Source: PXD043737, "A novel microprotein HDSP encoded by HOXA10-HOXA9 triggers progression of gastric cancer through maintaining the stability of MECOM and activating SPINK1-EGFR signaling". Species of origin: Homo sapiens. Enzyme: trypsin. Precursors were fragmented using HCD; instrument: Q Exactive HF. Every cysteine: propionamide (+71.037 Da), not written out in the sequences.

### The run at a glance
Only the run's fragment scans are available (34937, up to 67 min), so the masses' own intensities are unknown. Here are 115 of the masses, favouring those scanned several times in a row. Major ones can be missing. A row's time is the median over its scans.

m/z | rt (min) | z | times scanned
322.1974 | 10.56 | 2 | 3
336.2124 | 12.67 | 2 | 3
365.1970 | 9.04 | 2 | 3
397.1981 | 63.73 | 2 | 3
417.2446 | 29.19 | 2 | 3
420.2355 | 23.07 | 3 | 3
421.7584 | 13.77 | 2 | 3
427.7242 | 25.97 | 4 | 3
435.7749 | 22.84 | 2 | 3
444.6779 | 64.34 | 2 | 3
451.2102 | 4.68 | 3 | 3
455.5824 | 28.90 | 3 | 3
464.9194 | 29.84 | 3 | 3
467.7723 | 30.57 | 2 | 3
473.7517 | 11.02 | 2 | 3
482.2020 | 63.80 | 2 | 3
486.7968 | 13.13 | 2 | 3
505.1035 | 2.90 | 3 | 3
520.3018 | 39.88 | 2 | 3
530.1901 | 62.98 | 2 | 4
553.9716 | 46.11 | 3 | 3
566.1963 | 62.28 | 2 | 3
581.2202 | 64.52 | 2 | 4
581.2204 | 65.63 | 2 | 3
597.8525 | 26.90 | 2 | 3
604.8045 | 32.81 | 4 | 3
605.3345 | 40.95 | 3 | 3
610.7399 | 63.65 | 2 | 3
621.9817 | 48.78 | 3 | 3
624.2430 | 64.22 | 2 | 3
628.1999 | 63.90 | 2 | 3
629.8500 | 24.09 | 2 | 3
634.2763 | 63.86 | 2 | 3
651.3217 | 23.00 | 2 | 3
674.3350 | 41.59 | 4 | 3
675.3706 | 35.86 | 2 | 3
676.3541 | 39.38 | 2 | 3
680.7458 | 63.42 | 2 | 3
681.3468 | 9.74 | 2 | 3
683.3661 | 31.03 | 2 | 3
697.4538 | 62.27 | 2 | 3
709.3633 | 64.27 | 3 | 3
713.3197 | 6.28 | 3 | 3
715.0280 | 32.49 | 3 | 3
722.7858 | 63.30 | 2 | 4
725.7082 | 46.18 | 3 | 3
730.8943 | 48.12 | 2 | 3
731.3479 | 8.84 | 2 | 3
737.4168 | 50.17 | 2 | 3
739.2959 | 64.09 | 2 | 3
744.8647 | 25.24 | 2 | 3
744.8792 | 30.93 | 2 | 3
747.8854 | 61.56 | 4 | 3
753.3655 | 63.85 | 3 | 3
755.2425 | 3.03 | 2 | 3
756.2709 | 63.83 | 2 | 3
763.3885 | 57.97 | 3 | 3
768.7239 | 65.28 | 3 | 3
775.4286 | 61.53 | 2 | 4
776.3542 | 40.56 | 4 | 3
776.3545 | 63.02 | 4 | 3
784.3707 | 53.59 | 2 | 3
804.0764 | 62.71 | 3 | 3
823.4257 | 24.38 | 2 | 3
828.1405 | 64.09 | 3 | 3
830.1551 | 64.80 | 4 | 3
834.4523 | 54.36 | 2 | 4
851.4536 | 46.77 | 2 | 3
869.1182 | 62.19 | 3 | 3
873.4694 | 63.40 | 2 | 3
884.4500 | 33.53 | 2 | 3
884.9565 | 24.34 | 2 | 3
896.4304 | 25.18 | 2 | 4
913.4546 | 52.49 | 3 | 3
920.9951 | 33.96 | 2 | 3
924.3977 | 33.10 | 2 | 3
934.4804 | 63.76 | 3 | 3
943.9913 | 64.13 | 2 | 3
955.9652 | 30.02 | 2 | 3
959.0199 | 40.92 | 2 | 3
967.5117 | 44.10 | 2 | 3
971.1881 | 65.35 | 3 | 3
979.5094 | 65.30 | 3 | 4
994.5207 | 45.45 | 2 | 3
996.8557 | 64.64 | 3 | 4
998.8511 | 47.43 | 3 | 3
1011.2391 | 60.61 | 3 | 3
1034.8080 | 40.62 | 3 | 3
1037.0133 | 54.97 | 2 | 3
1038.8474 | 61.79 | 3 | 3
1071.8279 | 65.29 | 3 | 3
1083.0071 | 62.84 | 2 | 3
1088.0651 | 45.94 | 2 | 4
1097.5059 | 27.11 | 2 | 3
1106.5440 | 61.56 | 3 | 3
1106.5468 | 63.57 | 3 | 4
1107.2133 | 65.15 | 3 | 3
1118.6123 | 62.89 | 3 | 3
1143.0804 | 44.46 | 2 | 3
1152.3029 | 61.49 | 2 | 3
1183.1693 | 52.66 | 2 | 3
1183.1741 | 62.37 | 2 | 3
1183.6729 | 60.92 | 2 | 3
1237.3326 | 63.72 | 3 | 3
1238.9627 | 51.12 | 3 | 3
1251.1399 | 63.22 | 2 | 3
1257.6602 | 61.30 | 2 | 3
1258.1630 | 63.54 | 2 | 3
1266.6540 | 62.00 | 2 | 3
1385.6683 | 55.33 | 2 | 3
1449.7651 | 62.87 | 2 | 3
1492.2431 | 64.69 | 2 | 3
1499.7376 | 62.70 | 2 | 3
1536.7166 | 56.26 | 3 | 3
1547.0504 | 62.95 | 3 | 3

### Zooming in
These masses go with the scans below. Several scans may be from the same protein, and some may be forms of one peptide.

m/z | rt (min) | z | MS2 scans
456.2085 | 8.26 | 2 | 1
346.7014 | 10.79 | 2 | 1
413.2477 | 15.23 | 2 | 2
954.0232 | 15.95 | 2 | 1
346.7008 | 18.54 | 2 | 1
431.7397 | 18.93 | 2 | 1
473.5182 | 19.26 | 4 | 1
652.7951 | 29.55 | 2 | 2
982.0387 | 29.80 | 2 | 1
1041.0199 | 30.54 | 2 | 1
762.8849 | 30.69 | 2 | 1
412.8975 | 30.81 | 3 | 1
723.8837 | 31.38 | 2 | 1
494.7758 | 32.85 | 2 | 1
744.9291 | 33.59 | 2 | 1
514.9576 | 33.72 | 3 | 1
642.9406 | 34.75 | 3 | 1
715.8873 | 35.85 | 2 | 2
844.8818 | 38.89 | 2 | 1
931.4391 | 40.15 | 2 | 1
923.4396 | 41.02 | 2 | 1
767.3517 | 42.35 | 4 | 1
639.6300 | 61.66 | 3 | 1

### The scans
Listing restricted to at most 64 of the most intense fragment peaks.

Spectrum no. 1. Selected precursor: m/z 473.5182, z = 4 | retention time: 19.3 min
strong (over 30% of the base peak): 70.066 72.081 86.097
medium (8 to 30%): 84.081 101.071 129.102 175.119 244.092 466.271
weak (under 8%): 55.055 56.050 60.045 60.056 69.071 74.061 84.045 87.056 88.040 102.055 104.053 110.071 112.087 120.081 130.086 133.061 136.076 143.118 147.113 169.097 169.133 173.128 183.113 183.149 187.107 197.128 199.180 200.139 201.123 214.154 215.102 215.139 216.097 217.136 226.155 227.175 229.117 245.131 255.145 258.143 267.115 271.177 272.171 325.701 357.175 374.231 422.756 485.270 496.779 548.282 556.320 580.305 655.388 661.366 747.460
Fragment ions: 147.113 [y1]; 74.061 [y1++]; 485.270 [y5]; 496.779 [y11++]; 215.102 [b2]; 129.102 [y1-H2O]; 130.086 [y1-NH3]; 187.107 [a2]; 169.097 [internal PA]; 199.180 [internal II-CO]; 200.139 [internal AK]; 216.097 [internal DQ-CO]; 217.136 [internal IM-CO]; 226.155 [internal KP]; 227.175 [internal II]; 244.092 [internal DQ]; 245.131 [internal IM]; 357.175 [internal DQI]; 60.045 [imm(S)]; 70.066 [imm(P)]; 72.081 [imm(V)]; 84.045 [imm(Q-NH3)]; 84.081 [imm(K-NH3)]; 86.097 [imm(L/I)]; 88.040 [imm(D)]; 101.071 [imm(Q)]; 104.053 [imm(M)]
Best hit: VDQIIMAKPAGGPKPPSGK
Assignment confidence: 60%

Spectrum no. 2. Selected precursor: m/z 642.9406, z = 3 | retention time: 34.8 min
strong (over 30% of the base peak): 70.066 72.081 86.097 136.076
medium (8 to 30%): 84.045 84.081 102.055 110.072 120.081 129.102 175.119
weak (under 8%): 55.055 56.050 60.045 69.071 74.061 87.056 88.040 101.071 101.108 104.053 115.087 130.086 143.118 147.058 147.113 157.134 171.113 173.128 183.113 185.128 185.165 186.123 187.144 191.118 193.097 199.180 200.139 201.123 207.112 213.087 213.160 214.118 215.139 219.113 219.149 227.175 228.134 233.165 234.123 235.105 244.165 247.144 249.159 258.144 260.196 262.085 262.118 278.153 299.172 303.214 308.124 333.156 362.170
Fragment ions: 147.113 [y1]; 74.061 [y1++]; 278.153 [y2]; 308.124 [b3]; 129.102 [y1-H2O]; 130.086 [y1-NH3]; 60.045 [a1]; 362.170 [internal FVD]; 70.066 [imm(P)]; 72.081 [imm(V)]; 84.045 [imm(E-H2O)]; 84.081 [imm(K-NH3)]; 88.040 [imm(D)]; 101.108 [imm(K)]; 102.055 [imm(E)]; 104.053 [imm(M)]; 110.072 [imm(H)]; 120.081 [imm(F)]; 136.076 [imm(Y)]
Best hit: SGYAFVDCPDEHWAMK
Assignment confidence: 60%

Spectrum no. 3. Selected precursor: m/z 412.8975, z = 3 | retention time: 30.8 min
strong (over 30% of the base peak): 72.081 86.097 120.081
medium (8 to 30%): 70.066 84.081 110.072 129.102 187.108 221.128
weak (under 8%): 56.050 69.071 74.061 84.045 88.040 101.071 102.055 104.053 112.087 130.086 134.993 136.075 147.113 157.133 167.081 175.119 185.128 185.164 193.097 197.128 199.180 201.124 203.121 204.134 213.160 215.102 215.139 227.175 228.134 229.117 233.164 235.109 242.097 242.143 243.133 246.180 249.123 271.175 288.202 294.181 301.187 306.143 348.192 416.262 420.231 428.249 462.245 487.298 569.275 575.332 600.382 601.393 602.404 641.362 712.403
Fragment ions: none
Best hit: no peptide assigned

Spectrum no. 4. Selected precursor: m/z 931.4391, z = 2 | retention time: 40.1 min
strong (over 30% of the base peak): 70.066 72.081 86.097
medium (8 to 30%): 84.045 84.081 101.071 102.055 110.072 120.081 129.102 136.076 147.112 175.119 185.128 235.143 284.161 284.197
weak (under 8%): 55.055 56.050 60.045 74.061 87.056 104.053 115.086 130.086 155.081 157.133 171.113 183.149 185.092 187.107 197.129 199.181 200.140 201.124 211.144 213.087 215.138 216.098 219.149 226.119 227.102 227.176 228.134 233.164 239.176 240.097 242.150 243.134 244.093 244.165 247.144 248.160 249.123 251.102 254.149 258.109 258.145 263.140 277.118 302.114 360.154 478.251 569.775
Fragment ions: 147.112 [y1]; 248.160 [y2]; 478.251 [y4]; 185.128 [b2]; 284.197 [b3]; 129.102 [y1-H2O]; 130.086 [y1-NH3]; 157.133 [a2]; 171.113 [internal AV]; 197.129 [internal IT-H2O]; 215.138 [internal IT]; 235.143 [internal VY-CO]; 251.102 [internal YS]; 263.140 [internal VY]; 360.154 [internal PFD]; 60.045 [imm(S)]; 70.066 [imm(P)]; 72.081 [imm(V)]; 74.061 [imm(T)]; 84.045 [imm(E-H2O)]; 84.081 [imm(K-NH3)]; 86.097 [imm(L/I)]; 102.055 [imm(E)]; 104.053 [imm(M)]; 120.081 [imm(F)]; 136.076 [imm(Y)]
Best hit: IAVYSCPFDGM[Oxidation]ITETK
Assignment confidence: 90%

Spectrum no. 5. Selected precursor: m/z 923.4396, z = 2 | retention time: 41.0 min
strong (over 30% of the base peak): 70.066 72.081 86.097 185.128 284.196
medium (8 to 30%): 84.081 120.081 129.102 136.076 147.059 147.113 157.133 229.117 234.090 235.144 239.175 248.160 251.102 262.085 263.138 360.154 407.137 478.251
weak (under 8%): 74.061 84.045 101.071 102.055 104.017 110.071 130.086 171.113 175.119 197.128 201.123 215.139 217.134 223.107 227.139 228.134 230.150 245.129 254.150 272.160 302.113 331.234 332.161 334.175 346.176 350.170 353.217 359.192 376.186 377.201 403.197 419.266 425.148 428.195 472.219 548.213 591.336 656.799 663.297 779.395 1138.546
Relative to scan 4, the neutral mass is about 16.00 Da lighter. Shared peaks include that scan's b2, b3, y1, y2 and y4.
Fragment ions: 147.113 [y1]; 248.160 [y2]; 377.201 [y3]; 478.251 [y4]; 591.336 [y5]; 779.395 [y7]; 1138.546 [y10]; 656.799 [y11++]; 185.128 [b2]; 284.196 [b3]; 129.102 [y1-H2O]; 130.086 [y1-NH3]; 230.150 [y2-H2O]; 359.192 [y3-H2O]; 157.133 [a2]; 171.113 [internal AV]; 197.128 [internal IT-H2O]; 215.139 [internal IT]; 217.134 [internal PF-CO]; 223.107 [internal YS-CO]; 234.090 [internal SC-CO]; 235.144 [internal VY-CO]; 245.129 [internal PF]; 251.102 [internal YS]; 262.085 [internal SC]; 263.138 [internal VY]; 332.161 [internal VYS-H2O]; 334.175 [internal AVY]; 350.170 [internal VYS]; 360.154 [internal PFD]; 407.137 [internal YSC-H2O]; 425.148 [internal YSC]; 548.213 [internal PFDGM]; 70.066 [imm(P)]; 72.081 [imm(V)]; 74.061 [imm(T)]; 84.045 [imm(E-H2O)]; 84.081 [imm(K-NH3)]; 86.097 [imm(L/I)]; 102.055 [imm(E)]; 120.081 [imm(F)]; 136.076 [imm(Y)]
Best hit: IAVYSCPFDGMITETK
Assignment confidence: 99%

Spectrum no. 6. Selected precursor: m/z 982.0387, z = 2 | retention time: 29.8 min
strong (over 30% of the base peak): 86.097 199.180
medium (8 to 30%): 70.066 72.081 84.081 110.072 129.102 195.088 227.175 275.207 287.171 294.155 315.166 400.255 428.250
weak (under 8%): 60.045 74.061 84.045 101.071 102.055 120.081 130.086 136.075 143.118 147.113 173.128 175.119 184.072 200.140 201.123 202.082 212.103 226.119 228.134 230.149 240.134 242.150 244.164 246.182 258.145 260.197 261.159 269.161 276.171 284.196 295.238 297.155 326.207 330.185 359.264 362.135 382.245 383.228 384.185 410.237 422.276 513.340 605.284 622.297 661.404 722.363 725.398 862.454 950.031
Fragment ions: 147.113 [y1]; 275.207 [y2]; 422.276 [y3]; 725.398 [y6]; 862.454 [y7]; 227.175 [b2]; 284.196 [b3]; 428.250 [b5]; 129.102 [y1-H2O]; 130.086 [y1-NH3]; 661.404 [y6-CH4SO]; 410.237 [b5-H2O]; 199.180 [a2]; 400.255 [a5]; 173.128 [internal IS-CO]; 184.072 [internal GSG-H2O]; 195.088 [internal HG]; 201.123 [internal IS]; 202.082 [internal GSG]; 240.134 [internal LGS-H2O]; 258.145 [internal LGS]; 276.171 [internal FK]; 315.166 [internal LGSG]; 60.045 [imm(S)]; 72.081 [imm(V)]; 84.081 [imm(K-NH3)]; 86.097 [imm(L/I)]; 110.072 [imm(H)]; 120.081 [imm(F)]
Best hit: ILGSGISSSSVLHGM[Oxidation]VFKK
Assignment confidence: 90%

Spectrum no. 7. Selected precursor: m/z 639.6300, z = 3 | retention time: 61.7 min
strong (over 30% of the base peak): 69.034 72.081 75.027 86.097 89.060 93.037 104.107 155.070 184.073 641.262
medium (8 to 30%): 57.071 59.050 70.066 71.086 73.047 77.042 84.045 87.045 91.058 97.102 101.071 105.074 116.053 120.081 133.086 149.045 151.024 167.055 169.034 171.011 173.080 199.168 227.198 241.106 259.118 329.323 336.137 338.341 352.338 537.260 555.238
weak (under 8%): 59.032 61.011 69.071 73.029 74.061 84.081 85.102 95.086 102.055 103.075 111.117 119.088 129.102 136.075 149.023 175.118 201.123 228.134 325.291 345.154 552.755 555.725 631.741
Fragment ions: none
Best hit: no confident match

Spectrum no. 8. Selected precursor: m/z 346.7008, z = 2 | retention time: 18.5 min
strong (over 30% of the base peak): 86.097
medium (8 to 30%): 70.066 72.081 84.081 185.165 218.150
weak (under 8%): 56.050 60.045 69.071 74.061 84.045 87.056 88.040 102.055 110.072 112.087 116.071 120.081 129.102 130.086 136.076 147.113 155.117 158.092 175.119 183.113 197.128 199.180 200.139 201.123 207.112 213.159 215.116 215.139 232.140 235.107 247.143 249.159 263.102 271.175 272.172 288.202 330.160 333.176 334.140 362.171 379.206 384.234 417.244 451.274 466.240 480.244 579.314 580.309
Fragment ions: 147.113 [y1]; 218.150 [y2]; 200.139 [b2]; 129.102 [y1-H2O]; 130.086 [y1-NH3]; 201.123 [y2-NH3]; 183.113 [b2-NH3]; 60.045 [imm(S)]; 74.061 [imm(T)]; 84.081 [imm(K-NH3)]
Best hit: KASSTAK
Assignment confidence: 75%

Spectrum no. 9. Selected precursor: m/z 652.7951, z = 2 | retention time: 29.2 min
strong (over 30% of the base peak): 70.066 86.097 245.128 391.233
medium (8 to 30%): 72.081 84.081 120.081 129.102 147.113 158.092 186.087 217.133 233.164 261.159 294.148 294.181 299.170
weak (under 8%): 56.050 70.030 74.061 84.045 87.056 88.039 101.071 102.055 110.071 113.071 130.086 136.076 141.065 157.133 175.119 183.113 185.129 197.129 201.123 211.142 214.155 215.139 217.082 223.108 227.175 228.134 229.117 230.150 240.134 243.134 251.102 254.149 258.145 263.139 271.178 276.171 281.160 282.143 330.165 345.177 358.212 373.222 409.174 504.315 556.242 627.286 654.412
Fragment ions: none
Best hit: unassigned

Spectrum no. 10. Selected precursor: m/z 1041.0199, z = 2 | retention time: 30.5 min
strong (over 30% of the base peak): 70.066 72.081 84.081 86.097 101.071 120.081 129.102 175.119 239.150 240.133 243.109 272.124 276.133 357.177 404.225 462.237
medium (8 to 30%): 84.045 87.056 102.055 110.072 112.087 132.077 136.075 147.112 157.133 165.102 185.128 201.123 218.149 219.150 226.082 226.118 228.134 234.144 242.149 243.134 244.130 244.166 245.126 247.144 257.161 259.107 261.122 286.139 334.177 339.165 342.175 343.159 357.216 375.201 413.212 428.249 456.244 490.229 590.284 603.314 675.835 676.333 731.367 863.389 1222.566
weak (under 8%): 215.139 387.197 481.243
Fragment ions: 175.119 [y1]; 404.225 [y4]; 590.284 [y6]; 863.389 [y9]; 1222.566 [y12]; 675.835 [y13++]; 185.128 [b2]; 242.149 [b3]; 357.177 [b4]; 456.244 [b5]; 603.314 [b6]; 731.367 [b7]; 245.126 [y2-NH3]; 387.197 [y4-NH3]; 339.165 [b4-H2O]; 157.133 [a2]; 428.249 [a5]; 219.150 [internal VF-CO]; 226.118 [internal VSG-H2O]; 244.130 [internal VSG]; 247.144 [internal VF]; 257.161 [internal QK]; 261.122 [internal PY]; 272.124 [internal GDV]; 276.133 [internal FQ]; 286.139 [internal IGD]; 375.201 [internal VFQ]; 490.229 [internal DVFQ]; 70.066 [imm(P)]; 72.081 [imm(V)]; 84.045 [imm(E-H2O)]; 84.081 [imm(K-NH3)]; 86.097 [imm(L/I)]; 101.071 [imm(Q)]; 102.055 [imm(E)]; 112.087 [imm(R-NH3)]; 120.081 [imm(F)]; 136.075 [imm(Y)]; 676.333 [y13++ 13C]
Best hit: AIGDVFQKPYVSGEADAASR
Assignment confidence: 99%

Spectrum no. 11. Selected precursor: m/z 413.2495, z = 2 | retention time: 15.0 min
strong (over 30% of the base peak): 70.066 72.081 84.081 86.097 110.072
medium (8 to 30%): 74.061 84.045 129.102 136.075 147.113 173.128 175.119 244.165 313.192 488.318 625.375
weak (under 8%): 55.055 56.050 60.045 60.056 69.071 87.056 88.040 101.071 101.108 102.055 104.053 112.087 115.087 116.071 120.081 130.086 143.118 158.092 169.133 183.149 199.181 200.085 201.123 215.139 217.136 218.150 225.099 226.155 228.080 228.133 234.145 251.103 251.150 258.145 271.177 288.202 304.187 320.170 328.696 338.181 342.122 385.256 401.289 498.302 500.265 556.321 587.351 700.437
Fragment ions: 175.119 [y1]; 288.202 [y2]; 401.289 [y3]; 488.318 [y4]; 625.375 [y5]; 313.192 [y5++]; 201.123 [b2]; 338.181 [b3]; 158.092 [y1-NH3]; 271.177 [y2-NH3]; 304.187 [y5-H2O++]; 320.170 [b3-H2O]; 60.045 [a1]; 173.128 [a2]; 225.099 [internal HS]; 251.150 [internal LH]; 86.097 [imm(L/I)]; 110.072 [imm(H)]; 112.087 [imm(R-NH3)]
Best hit: SLHSIIR
Assignment confidence: 70%

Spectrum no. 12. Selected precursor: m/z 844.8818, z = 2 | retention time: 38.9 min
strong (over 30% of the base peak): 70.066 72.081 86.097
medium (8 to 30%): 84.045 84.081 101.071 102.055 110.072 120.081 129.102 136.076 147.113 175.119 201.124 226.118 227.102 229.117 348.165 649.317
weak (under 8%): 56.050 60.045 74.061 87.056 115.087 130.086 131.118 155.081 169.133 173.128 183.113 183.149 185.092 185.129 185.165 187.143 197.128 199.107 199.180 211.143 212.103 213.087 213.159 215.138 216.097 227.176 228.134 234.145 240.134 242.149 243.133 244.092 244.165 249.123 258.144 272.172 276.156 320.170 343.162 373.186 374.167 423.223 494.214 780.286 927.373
Fragment ions: 147.113 [y1]; 276.156 [y2]; 423.223 [y3]; 649.317 [y5]; 348.165 [b3]; 780.286 [b6]; 927.373 [b7]; 129.102 [y1-H2O]; 130.086 [y1-NH3]; 258.144 [y2-H2O]; 373.186 [y6-NH3++]; 84.045 [a1]; 183.113 [a2]; 320.170 [a3]; 183.149 [internal IP-CO]; 199.107 [internal PE-CO]; 211.143 [internal IP]; 227.102 [internal PE]; 374.167 [internal PEF]; 70.066 [imm(P)]; 72.081 [imm(V)]; 84.081 [imm(K-NH3)]; 86.097 [imm(L/I)]; 101.071 [imm(Q)]; 102.055 [imm(E)]; 110.072 [imm(H)]; 120.081 [imm(F)]
Best hit: [Gln->pyro-Glu]-QVHCEEFIPEFEK
Assignment confidence: 99%

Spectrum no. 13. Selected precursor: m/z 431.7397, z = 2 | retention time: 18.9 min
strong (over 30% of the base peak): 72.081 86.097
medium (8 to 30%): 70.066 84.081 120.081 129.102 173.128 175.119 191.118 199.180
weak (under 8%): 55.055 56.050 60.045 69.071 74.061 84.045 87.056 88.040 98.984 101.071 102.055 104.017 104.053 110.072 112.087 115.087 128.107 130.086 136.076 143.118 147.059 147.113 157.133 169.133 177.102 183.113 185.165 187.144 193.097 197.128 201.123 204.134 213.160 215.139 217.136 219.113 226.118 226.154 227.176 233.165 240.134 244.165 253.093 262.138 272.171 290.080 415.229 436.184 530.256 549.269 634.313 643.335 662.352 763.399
Fragment ions: 147.113 [y1]; 262.138 [y2]; 436.184 [y3]; 549.269 [y4]; 662.352 [y5]; 763.399 [y6]; 201.123 [b2]; 129.102 [y1-H2O]; 130.086 [y1-NH3]; 183.113 [b2-H2O]; 173.128 [a2]; 187.144 [internal TI-CO]; 197.128 [internal TI-H2O]; 199.180 [internal IL-CO]; 215.139 [internal TI]; 227.176 [internal IL]; 290.080 [internal CD]; 72.081 [imm(V)]; 74.061 [imm(T)]; 84.081 [imm(K-NH3)]; 86.097 [imm(L/I)]; 88.040 [imm(D)]
Best hit: VTILCDK
Assignment confidence: 99%

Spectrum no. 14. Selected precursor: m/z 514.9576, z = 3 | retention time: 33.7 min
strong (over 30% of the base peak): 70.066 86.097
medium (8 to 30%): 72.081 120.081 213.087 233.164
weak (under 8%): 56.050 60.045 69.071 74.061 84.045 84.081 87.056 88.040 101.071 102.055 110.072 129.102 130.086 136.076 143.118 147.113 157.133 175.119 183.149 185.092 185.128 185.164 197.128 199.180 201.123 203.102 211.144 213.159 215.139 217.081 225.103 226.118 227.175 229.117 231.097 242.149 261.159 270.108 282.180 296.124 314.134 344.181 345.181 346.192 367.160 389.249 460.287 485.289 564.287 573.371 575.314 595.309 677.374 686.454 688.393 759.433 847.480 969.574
Fragment ions: 147.113 [y1]; 74.061 [y1++]; 389.249 [y3]; 460.287 [y4]; 575.314 [y5]; 688.393 [y6]; 759.433 [y7]; 969.574 [y9]; 485.289 [y9++]; 261.159 [b2]; 129.102 [y1-H2O]; 130.086 [y1-NH3]; 233.164 [a2]; 157.133 [internal LA-CO]; 183.149 [internal PL-CO]; 185.092 [internal PD-CO]; 185.128 [internal LA]; 201.123 [internal LD-CO]; 211.144 [internal PL]; 213.087 [internal PD]; 217.081 [internal DT]; 229.117 [internal LD]; 282.180 [internal PLA]; 296.124 [internal PDT-H2O]; 314.134 [internal PDT]; 595.309 [internal PDTPLA]; 70.066 [imm(P)]; 84.081 [imm(K-NH3)]; 86.097 [imm(L/I)]; 87.056 [imm(N)]; 88.040 [imm(D)]; 120.081 [imm(F)]
Best hit: LFPDTPLALDANKK
Assignment confidence: 99%

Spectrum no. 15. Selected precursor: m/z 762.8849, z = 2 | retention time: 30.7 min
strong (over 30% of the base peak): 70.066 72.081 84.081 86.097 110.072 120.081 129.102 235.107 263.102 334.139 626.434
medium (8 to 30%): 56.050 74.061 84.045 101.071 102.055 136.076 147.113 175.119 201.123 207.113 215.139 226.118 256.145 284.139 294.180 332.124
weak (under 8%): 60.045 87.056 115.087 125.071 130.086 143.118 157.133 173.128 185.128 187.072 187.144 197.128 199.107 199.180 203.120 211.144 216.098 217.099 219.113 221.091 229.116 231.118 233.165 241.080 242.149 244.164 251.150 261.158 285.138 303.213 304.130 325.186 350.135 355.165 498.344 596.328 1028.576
Fragment ions: 147.113 [y1]; 303.213 [y2]; 626.434 [y5]; 1028.576 [y9]; 263.102 [b2]; 334.139 [b3]; 129.102 [y1-H2O]; 130.086 [y1-NH3]; 235.107 [a2]; 187.072 [internal GE]; 211.144 [internal PL]; 219.113 [internal FA]; 221.091 [internal YG]; 332.124 [internal YGE-H2O]; 350.135 [internal YGE]; 70.066 [imm(P)]; 74.061 [imm(T)]; 84.045 [imm(E-H2O)]; 84.081 [imm(K-NH3)]; 86.097 [imm(L/I)]; 102.055 [imm(E)]; 120.081 [imm(F)]; 136.076 [imm(Y)]
Best hit: DFAYGETDPLIRK
Assignment confidence: 99%

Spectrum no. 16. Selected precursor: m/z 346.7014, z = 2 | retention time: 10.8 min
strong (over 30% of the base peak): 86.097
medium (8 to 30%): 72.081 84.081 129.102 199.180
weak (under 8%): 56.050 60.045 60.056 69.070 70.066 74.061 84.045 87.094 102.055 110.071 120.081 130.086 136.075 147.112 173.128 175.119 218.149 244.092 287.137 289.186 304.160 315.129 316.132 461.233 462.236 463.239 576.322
Fragment ions: 147.112 [y1]; 218.149 [y2]; 129.102 [y1-H2O]; 130.086 [y1-NH3]; 60.045 [imm(S)]; 74.061 [imm(T)]; 84.081 [imm(K-NH3)]
Best hit: KASSTAK
Assignment confidence: 85%

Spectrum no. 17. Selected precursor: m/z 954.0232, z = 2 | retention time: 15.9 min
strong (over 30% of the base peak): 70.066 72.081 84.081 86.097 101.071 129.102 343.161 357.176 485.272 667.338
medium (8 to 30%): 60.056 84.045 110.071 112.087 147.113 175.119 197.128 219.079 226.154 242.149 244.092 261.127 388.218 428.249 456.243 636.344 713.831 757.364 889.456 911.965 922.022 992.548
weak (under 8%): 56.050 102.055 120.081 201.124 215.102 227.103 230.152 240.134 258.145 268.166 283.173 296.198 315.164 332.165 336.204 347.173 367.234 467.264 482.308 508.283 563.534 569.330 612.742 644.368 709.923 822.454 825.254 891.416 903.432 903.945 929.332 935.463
Fragment ions: 147.113 [y1]; 388.218 [y4]; 485.272 [y5]; 992.548 [y11]; 215.102 [b2]; 343.161 [b3]; 456.243 [b4]; 569.330 [b5]; 129.102 [y1-H2O]; 467.264 [y5-H2O]; 315.164 [a3]; 428.249 [a4]; 922.022 [precursor-CH4SO++]; 332.165 [internal IM[Oxidation]A]; 347.173 [internal M[Oxidation]AK]; 357.176 [internal DQI]; 508.283 [internal PAGGPK]; 70.066 [imm(P)]; 72.081 [imm(V)]; 84.045 [imm(Q-NH3)]; 84.081 [imm(K-NH3)]; 86.097 [imm(L/I)]; 101.071 [imm(Q)]
Best hit: VDQIIM[Oxidation]AKPAGGPKPPSGK
Assignment confidence: 90%

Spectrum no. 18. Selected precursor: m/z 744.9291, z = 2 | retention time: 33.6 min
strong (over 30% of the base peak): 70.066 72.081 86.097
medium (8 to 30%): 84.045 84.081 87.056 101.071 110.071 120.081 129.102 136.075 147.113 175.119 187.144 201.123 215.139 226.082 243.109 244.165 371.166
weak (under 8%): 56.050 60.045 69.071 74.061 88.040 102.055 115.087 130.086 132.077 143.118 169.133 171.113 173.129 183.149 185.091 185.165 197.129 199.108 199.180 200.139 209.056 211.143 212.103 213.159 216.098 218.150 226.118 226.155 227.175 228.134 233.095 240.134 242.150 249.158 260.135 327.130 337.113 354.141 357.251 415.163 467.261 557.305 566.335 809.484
Fragment ions: 147.113 [y1]; 244.165 [y2]; 809.484 [y8]; 243.109 [b2]; 371.166 [b3]; 129.102 [y1-H2O]; 130.086 [y1-NH3]; 226.155 [y2-H2O]; 226.082 [b2-NH3]; 354.141 [b3-NH3]; 87.056 [a1]; 143.118 [internal GL-CO]; 169.133 [internal PV-CO]; 171.113 [internal GL]; 183.149 [internal LP-CO]; 185.165 [internal VL-CO]; 197.129 [internal PV]; 200.139 [internal QV-CO]; 211.143 [internal LP]; 213.159 [internal VL]; 226.118 [internal QP]; 228.134 [internal QV]; 242.150 [internal LQ]; 467.261 [internal PAGLQ]; 70.066 [imm(P)]; 72.081 [imm(V)]; 84.045 [imm(Q-NH3)]; 84.081 [imm(K-NH3)]; 86.097 [imm(L/I)]; 101.071 [imm(Q)]
Best hit: NQQPVLPAGLQVPK
Assignment confidence: 90%

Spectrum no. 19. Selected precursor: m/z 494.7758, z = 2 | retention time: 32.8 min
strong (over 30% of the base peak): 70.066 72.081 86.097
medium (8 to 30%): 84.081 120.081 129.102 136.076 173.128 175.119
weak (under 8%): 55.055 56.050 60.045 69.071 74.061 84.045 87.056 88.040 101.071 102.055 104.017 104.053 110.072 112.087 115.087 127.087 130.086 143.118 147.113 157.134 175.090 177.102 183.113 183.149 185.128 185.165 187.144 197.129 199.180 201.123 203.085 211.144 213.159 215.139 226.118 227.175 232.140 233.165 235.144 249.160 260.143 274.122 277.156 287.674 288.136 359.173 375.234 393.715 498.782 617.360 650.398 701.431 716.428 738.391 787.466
Fragment ions: 175.119 [y1]; 375.234 [y3]; 701.431 [y7]; 288.136 [b2]; 359.173 [b3]; 260.143 [a2]; 60.045 [imm(S)]; 86.097 [imm(L/I)]; 112.087 [imm(R-NH3)]
Best hit: CLAALASLR
Assignment confidence: 30%

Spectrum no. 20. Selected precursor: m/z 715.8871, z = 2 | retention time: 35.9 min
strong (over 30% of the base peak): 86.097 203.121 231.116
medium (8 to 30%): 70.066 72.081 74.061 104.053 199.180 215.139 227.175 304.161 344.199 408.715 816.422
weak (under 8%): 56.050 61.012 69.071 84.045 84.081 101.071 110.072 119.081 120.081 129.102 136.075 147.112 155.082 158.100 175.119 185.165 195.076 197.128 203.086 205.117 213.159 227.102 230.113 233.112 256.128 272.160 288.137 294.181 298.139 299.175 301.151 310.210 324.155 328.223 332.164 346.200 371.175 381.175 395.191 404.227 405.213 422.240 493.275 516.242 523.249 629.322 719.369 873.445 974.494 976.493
Fragment ions: 147.112 [y1]; 294.181 [y2]; 422.240 [y3]; 493.275 [y4]; 719.369 [y6]; 816.422 [y7]; 408.715 [y7++]; 873.445 [y8]; 974.494 [y9]; 231.116 [b2]; 344.199 [b3]; 129.102 [y1-H2O]; 404.227 [y3-H2O]; 405.213 [y3-NH3]; 203.121 [a2]; 155.082 [internal GP]; 185.165 [internal VI-CO]; 197.128 [internal IT-H2O]; 199.180 [internal II-CO]; 213.159 [internal VI]; 215.139 [internal IT]; 227.102 [internal PE]; 227.175 [internal II]; 256.128 [internal TGP]; 272.160 [internal ITG]; 298.139 [internal PEA]; 310.210 [internal IIT-H2O]; 324.155 [internal PPE]; 328.223 [internal IIT]; 381.175 [internal GPPE]; 395.191 [internal PPEA]; 523.249 [internal PPEAQ]; 70.066 [imm(P)]; 72.081 [imm(V)]; 74.061 [imm(T)]; 84.045 [imm(E-H2O)]; 84.081 [imm(K-NH3)]; 86.097 [imm(L/I)]; 101.071 [imm(Q)]; 104.053 [imm(M)]; 120.081 [imm(F)]
Best hit: MVIITGPPEAQFK
Assignment confidence: 99%

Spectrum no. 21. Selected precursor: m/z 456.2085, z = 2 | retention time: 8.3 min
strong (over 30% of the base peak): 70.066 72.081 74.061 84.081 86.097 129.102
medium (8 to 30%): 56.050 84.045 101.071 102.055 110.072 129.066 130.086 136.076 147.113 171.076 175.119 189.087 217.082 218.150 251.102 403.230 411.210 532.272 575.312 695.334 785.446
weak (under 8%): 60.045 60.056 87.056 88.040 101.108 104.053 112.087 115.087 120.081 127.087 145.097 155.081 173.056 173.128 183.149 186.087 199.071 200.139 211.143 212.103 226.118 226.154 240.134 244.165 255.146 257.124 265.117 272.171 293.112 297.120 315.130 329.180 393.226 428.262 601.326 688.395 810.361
Fragment ions: 147.113 [y1]; 218.150 [y2]; 403.230 [y4]; 532.272 [y5]; 695.334 [y6]; 810.361 [y7]; 217.082 [b2]; 129.102 [y1-H2O]; 130.086 [y1-NH3]; 200.139 [y2-H2O]; 329.180 [y3-NH3]; 199.071 [b2-H2O]; 74.061 [a1]; 189.087 [a2]; 257.124 [internal GQA]; 297.120 [internal EGQ-H2O]; 315.130 [internal EGQ]; 84.045 [imm(E-H2O)]; 84.081 [imm(K-NH3)]; 88.040 [imm(D)]; 101.071 [imm(Q)]; 101.108 [imm(K)]; 102.055 [imm(E)]; 136.076 [imm(Y)]
Best hit: TDYEGQAK
Assignment confidence: 99%

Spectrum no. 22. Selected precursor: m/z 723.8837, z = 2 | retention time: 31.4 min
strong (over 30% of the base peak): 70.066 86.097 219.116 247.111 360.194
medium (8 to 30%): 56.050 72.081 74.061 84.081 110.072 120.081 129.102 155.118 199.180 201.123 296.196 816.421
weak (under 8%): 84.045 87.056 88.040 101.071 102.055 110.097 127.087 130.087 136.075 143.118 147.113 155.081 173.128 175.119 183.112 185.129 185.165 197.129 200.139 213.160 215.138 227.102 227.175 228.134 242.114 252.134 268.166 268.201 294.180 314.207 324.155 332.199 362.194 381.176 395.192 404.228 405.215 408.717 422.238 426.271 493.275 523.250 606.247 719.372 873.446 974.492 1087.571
Against scan 20, the neutral mass is about 15.99 Da heavier. Shared peaks include scan 20's y2, y3, y4, y6, y7, y7++, y8 and y9. Moved by the same mass: that scan's b2 to 247.111, b3 to 360.194.
Fragment ions: 147.113 [y1]; 294.180 [y2]; 422.238 [y3]; 493.275 [y4]; 719.372 [y6]; 816.421 [y7]; 408.717 [y7++]; 873.446 [y8]; 974.492 [y9]; 1087.571 [y10]; 247.111 [b2]; 360.194 [b3]; 129.102 [y1-H2O]; 130.087 [y1-NH3]; 404.228 [y3-H2O]; 405.215 [y3-NH3]; 183.112 [b2-CH4SO]; 296.196 [b3-CH4SO]; 219.116 [a2]; 332.199 [a3]; 127.087 [internal GP-CO]; 155.081 [internal GP]; 185.165 [internal VI-CO]; 197.129 [internal IT-H2O]; 199.180 [internal II-CO]; 213.160 [internal VI]; 215.138 [internal IT]; 227.102 [internal PE]; 227.175 [internal II]; 252.134 [internal GPP]; 324.155 [internal PPE]; 381.176 [internal GPPE]; 395.192 [internal PPEA]; 523.250 [internal PPEAQ]; 70.066 [imm(P)]; 72.081 [imm(V)]; 74.061 [imm(T)]; 84.045 [imm(E-H2O)]; 84.081 [imm(K-NH3)]; 86.097 [imm(L/I)]; 101.071 [imm(Q)]; 102.055 [imm(E)]; 120.081 [imm(F)]
Best hit: M[Oxidation]VIITGPPEAQFK
Assignment confidence: 99%

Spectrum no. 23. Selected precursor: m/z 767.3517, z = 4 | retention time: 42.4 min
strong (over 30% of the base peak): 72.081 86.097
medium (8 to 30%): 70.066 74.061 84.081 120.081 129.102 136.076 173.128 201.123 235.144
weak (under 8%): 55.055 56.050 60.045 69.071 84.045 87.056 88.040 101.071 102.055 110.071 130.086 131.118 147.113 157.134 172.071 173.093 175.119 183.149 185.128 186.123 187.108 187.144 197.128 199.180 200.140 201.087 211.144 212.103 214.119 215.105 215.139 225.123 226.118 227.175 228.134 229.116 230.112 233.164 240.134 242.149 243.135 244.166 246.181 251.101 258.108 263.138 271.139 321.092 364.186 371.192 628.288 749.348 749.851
Fragment ions: 175.119 [y1]; 628.288 [y11++]; 749.348 [y13++]; 201.123 [b2]; 364.186 [b3]; 60.045 [a1]; 173.128 [a2]; 172.071 [internal GN]; 173.093 [internal AT]; 186.123 [internal NV-CO]; 187.108 [internal SV]; 201.087 [internal AE]; 212.103 [internal GAT-H2O]; 214.119 [internal NV]; 215.139 [internal EL-CO]; 225.123 [internal EL-H2O]; 230.112 [internal GAT]; 235.144 [internal YV-CO]; 243.135 [internal EL]; 263.138 [internal YV]; 271.139 [internal VGN]; 72.081 [imm(V)]; 74.061 [imm(T)]; 84.045 [imm(E-H2O)]; 86.097 [imm(L/I)]; 87.056 [imm(N)]; 88.040 [imm(D)]; 102.055 [imm(E)]; 110.071 [imm(H)]; 120.081 [imm(F)]; 136.076 [imm(Y)]; 749.851 [y13++ 13C]
Best hit: SIYVGNVDYGATAEELEAHFHGCGSVNR
Assignment confidence: 60%

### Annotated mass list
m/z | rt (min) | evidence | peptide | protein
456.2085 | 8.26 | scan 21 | TDYEGQAK | AGK
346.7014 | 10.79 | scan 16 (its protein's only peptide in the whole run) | KASSTAK | MARK2 (rests on one peptide)
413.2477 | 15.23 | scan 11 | SLHSIIR (uncertain) | TTLL12, if the peptide is right
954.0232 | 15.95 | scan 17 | VDQIIM[Oxidation]AKPAGGPKPPSGK | CCT8
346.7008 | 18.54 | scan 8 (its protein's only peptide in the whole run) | KASSTAK (uncertain) | MARK2, if the peptide is right (rests on one peptide)
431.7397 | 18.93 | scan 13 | VTILCDK | PABPN1 (or a close relative)
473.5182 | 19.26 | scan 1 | VDQIIMAKPAGGPKPPSGK (uncertain) | CCT8, if the peptide is right
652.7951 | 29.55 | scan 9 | unlabelled | -
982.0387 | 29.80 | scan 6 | ILGSGISSSSVLHGM[Oxidation]VFKK | CCT8
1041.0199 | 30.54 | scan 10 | AIGDVFQKPYVSGEADAASR | PPM1F
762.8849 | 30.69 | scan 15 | DFAYGETDPLIRK | TTLL12
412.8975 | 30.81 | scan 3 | unlabelled | -
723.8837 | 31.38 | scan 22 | M[Oxidation]VIITGPPEAQFK | IGF2BP1 (or a close relative)
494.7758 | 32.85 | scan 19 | CLAALASLR (only a guess) | ILF3, if the peptide is right
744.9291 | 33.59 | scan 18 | NQQPVLPAGLQVPK | EXOSC10
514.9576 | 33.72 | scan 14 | LFPDTPLALDANKK | ILF3
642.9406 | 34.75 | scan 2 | SGYAFVDCPDEHWAMK (uncertain) | IGF2BP1, if the peptide is right
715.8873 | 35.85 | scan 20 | MVIITGPPEAQFK | IGF2BP1 (or a close relative)
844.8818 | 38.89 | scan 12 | [Gln->pyro-Glu]-QVHCEEFIPEFEK | TTLL12
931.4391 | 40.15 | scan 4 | IAVYSCPFDGM[Oxidation]ITETK | CCT8
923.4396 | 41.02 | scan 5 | IAVYSCPFDGMITETK | CCT8
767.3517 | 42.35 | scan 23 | SIYVGNVDYGATAEELEAHFHGCGSVNR (uncertain) | PABPN1 (or a close relative), if the peptide is right
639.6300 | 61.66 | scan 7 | unlabelled | -

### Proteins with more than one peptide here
- Scans 4, 5, 6 and 17: 3 peptides of T-complex protein 1 subunit theta (CCT8, P50990). These scans cover residues 207-225, 239-254 and 521-539 of its 548 residues. Scan 1 may belong here too.
- Scans 12 and 15: 2 peptides of Tubulin--tyrosine ligase-like protein 12 (TTLL12, Q14166). These scans cover residues 241-253 and 525-537 of its 644 residues. Scan 11 may belong here too.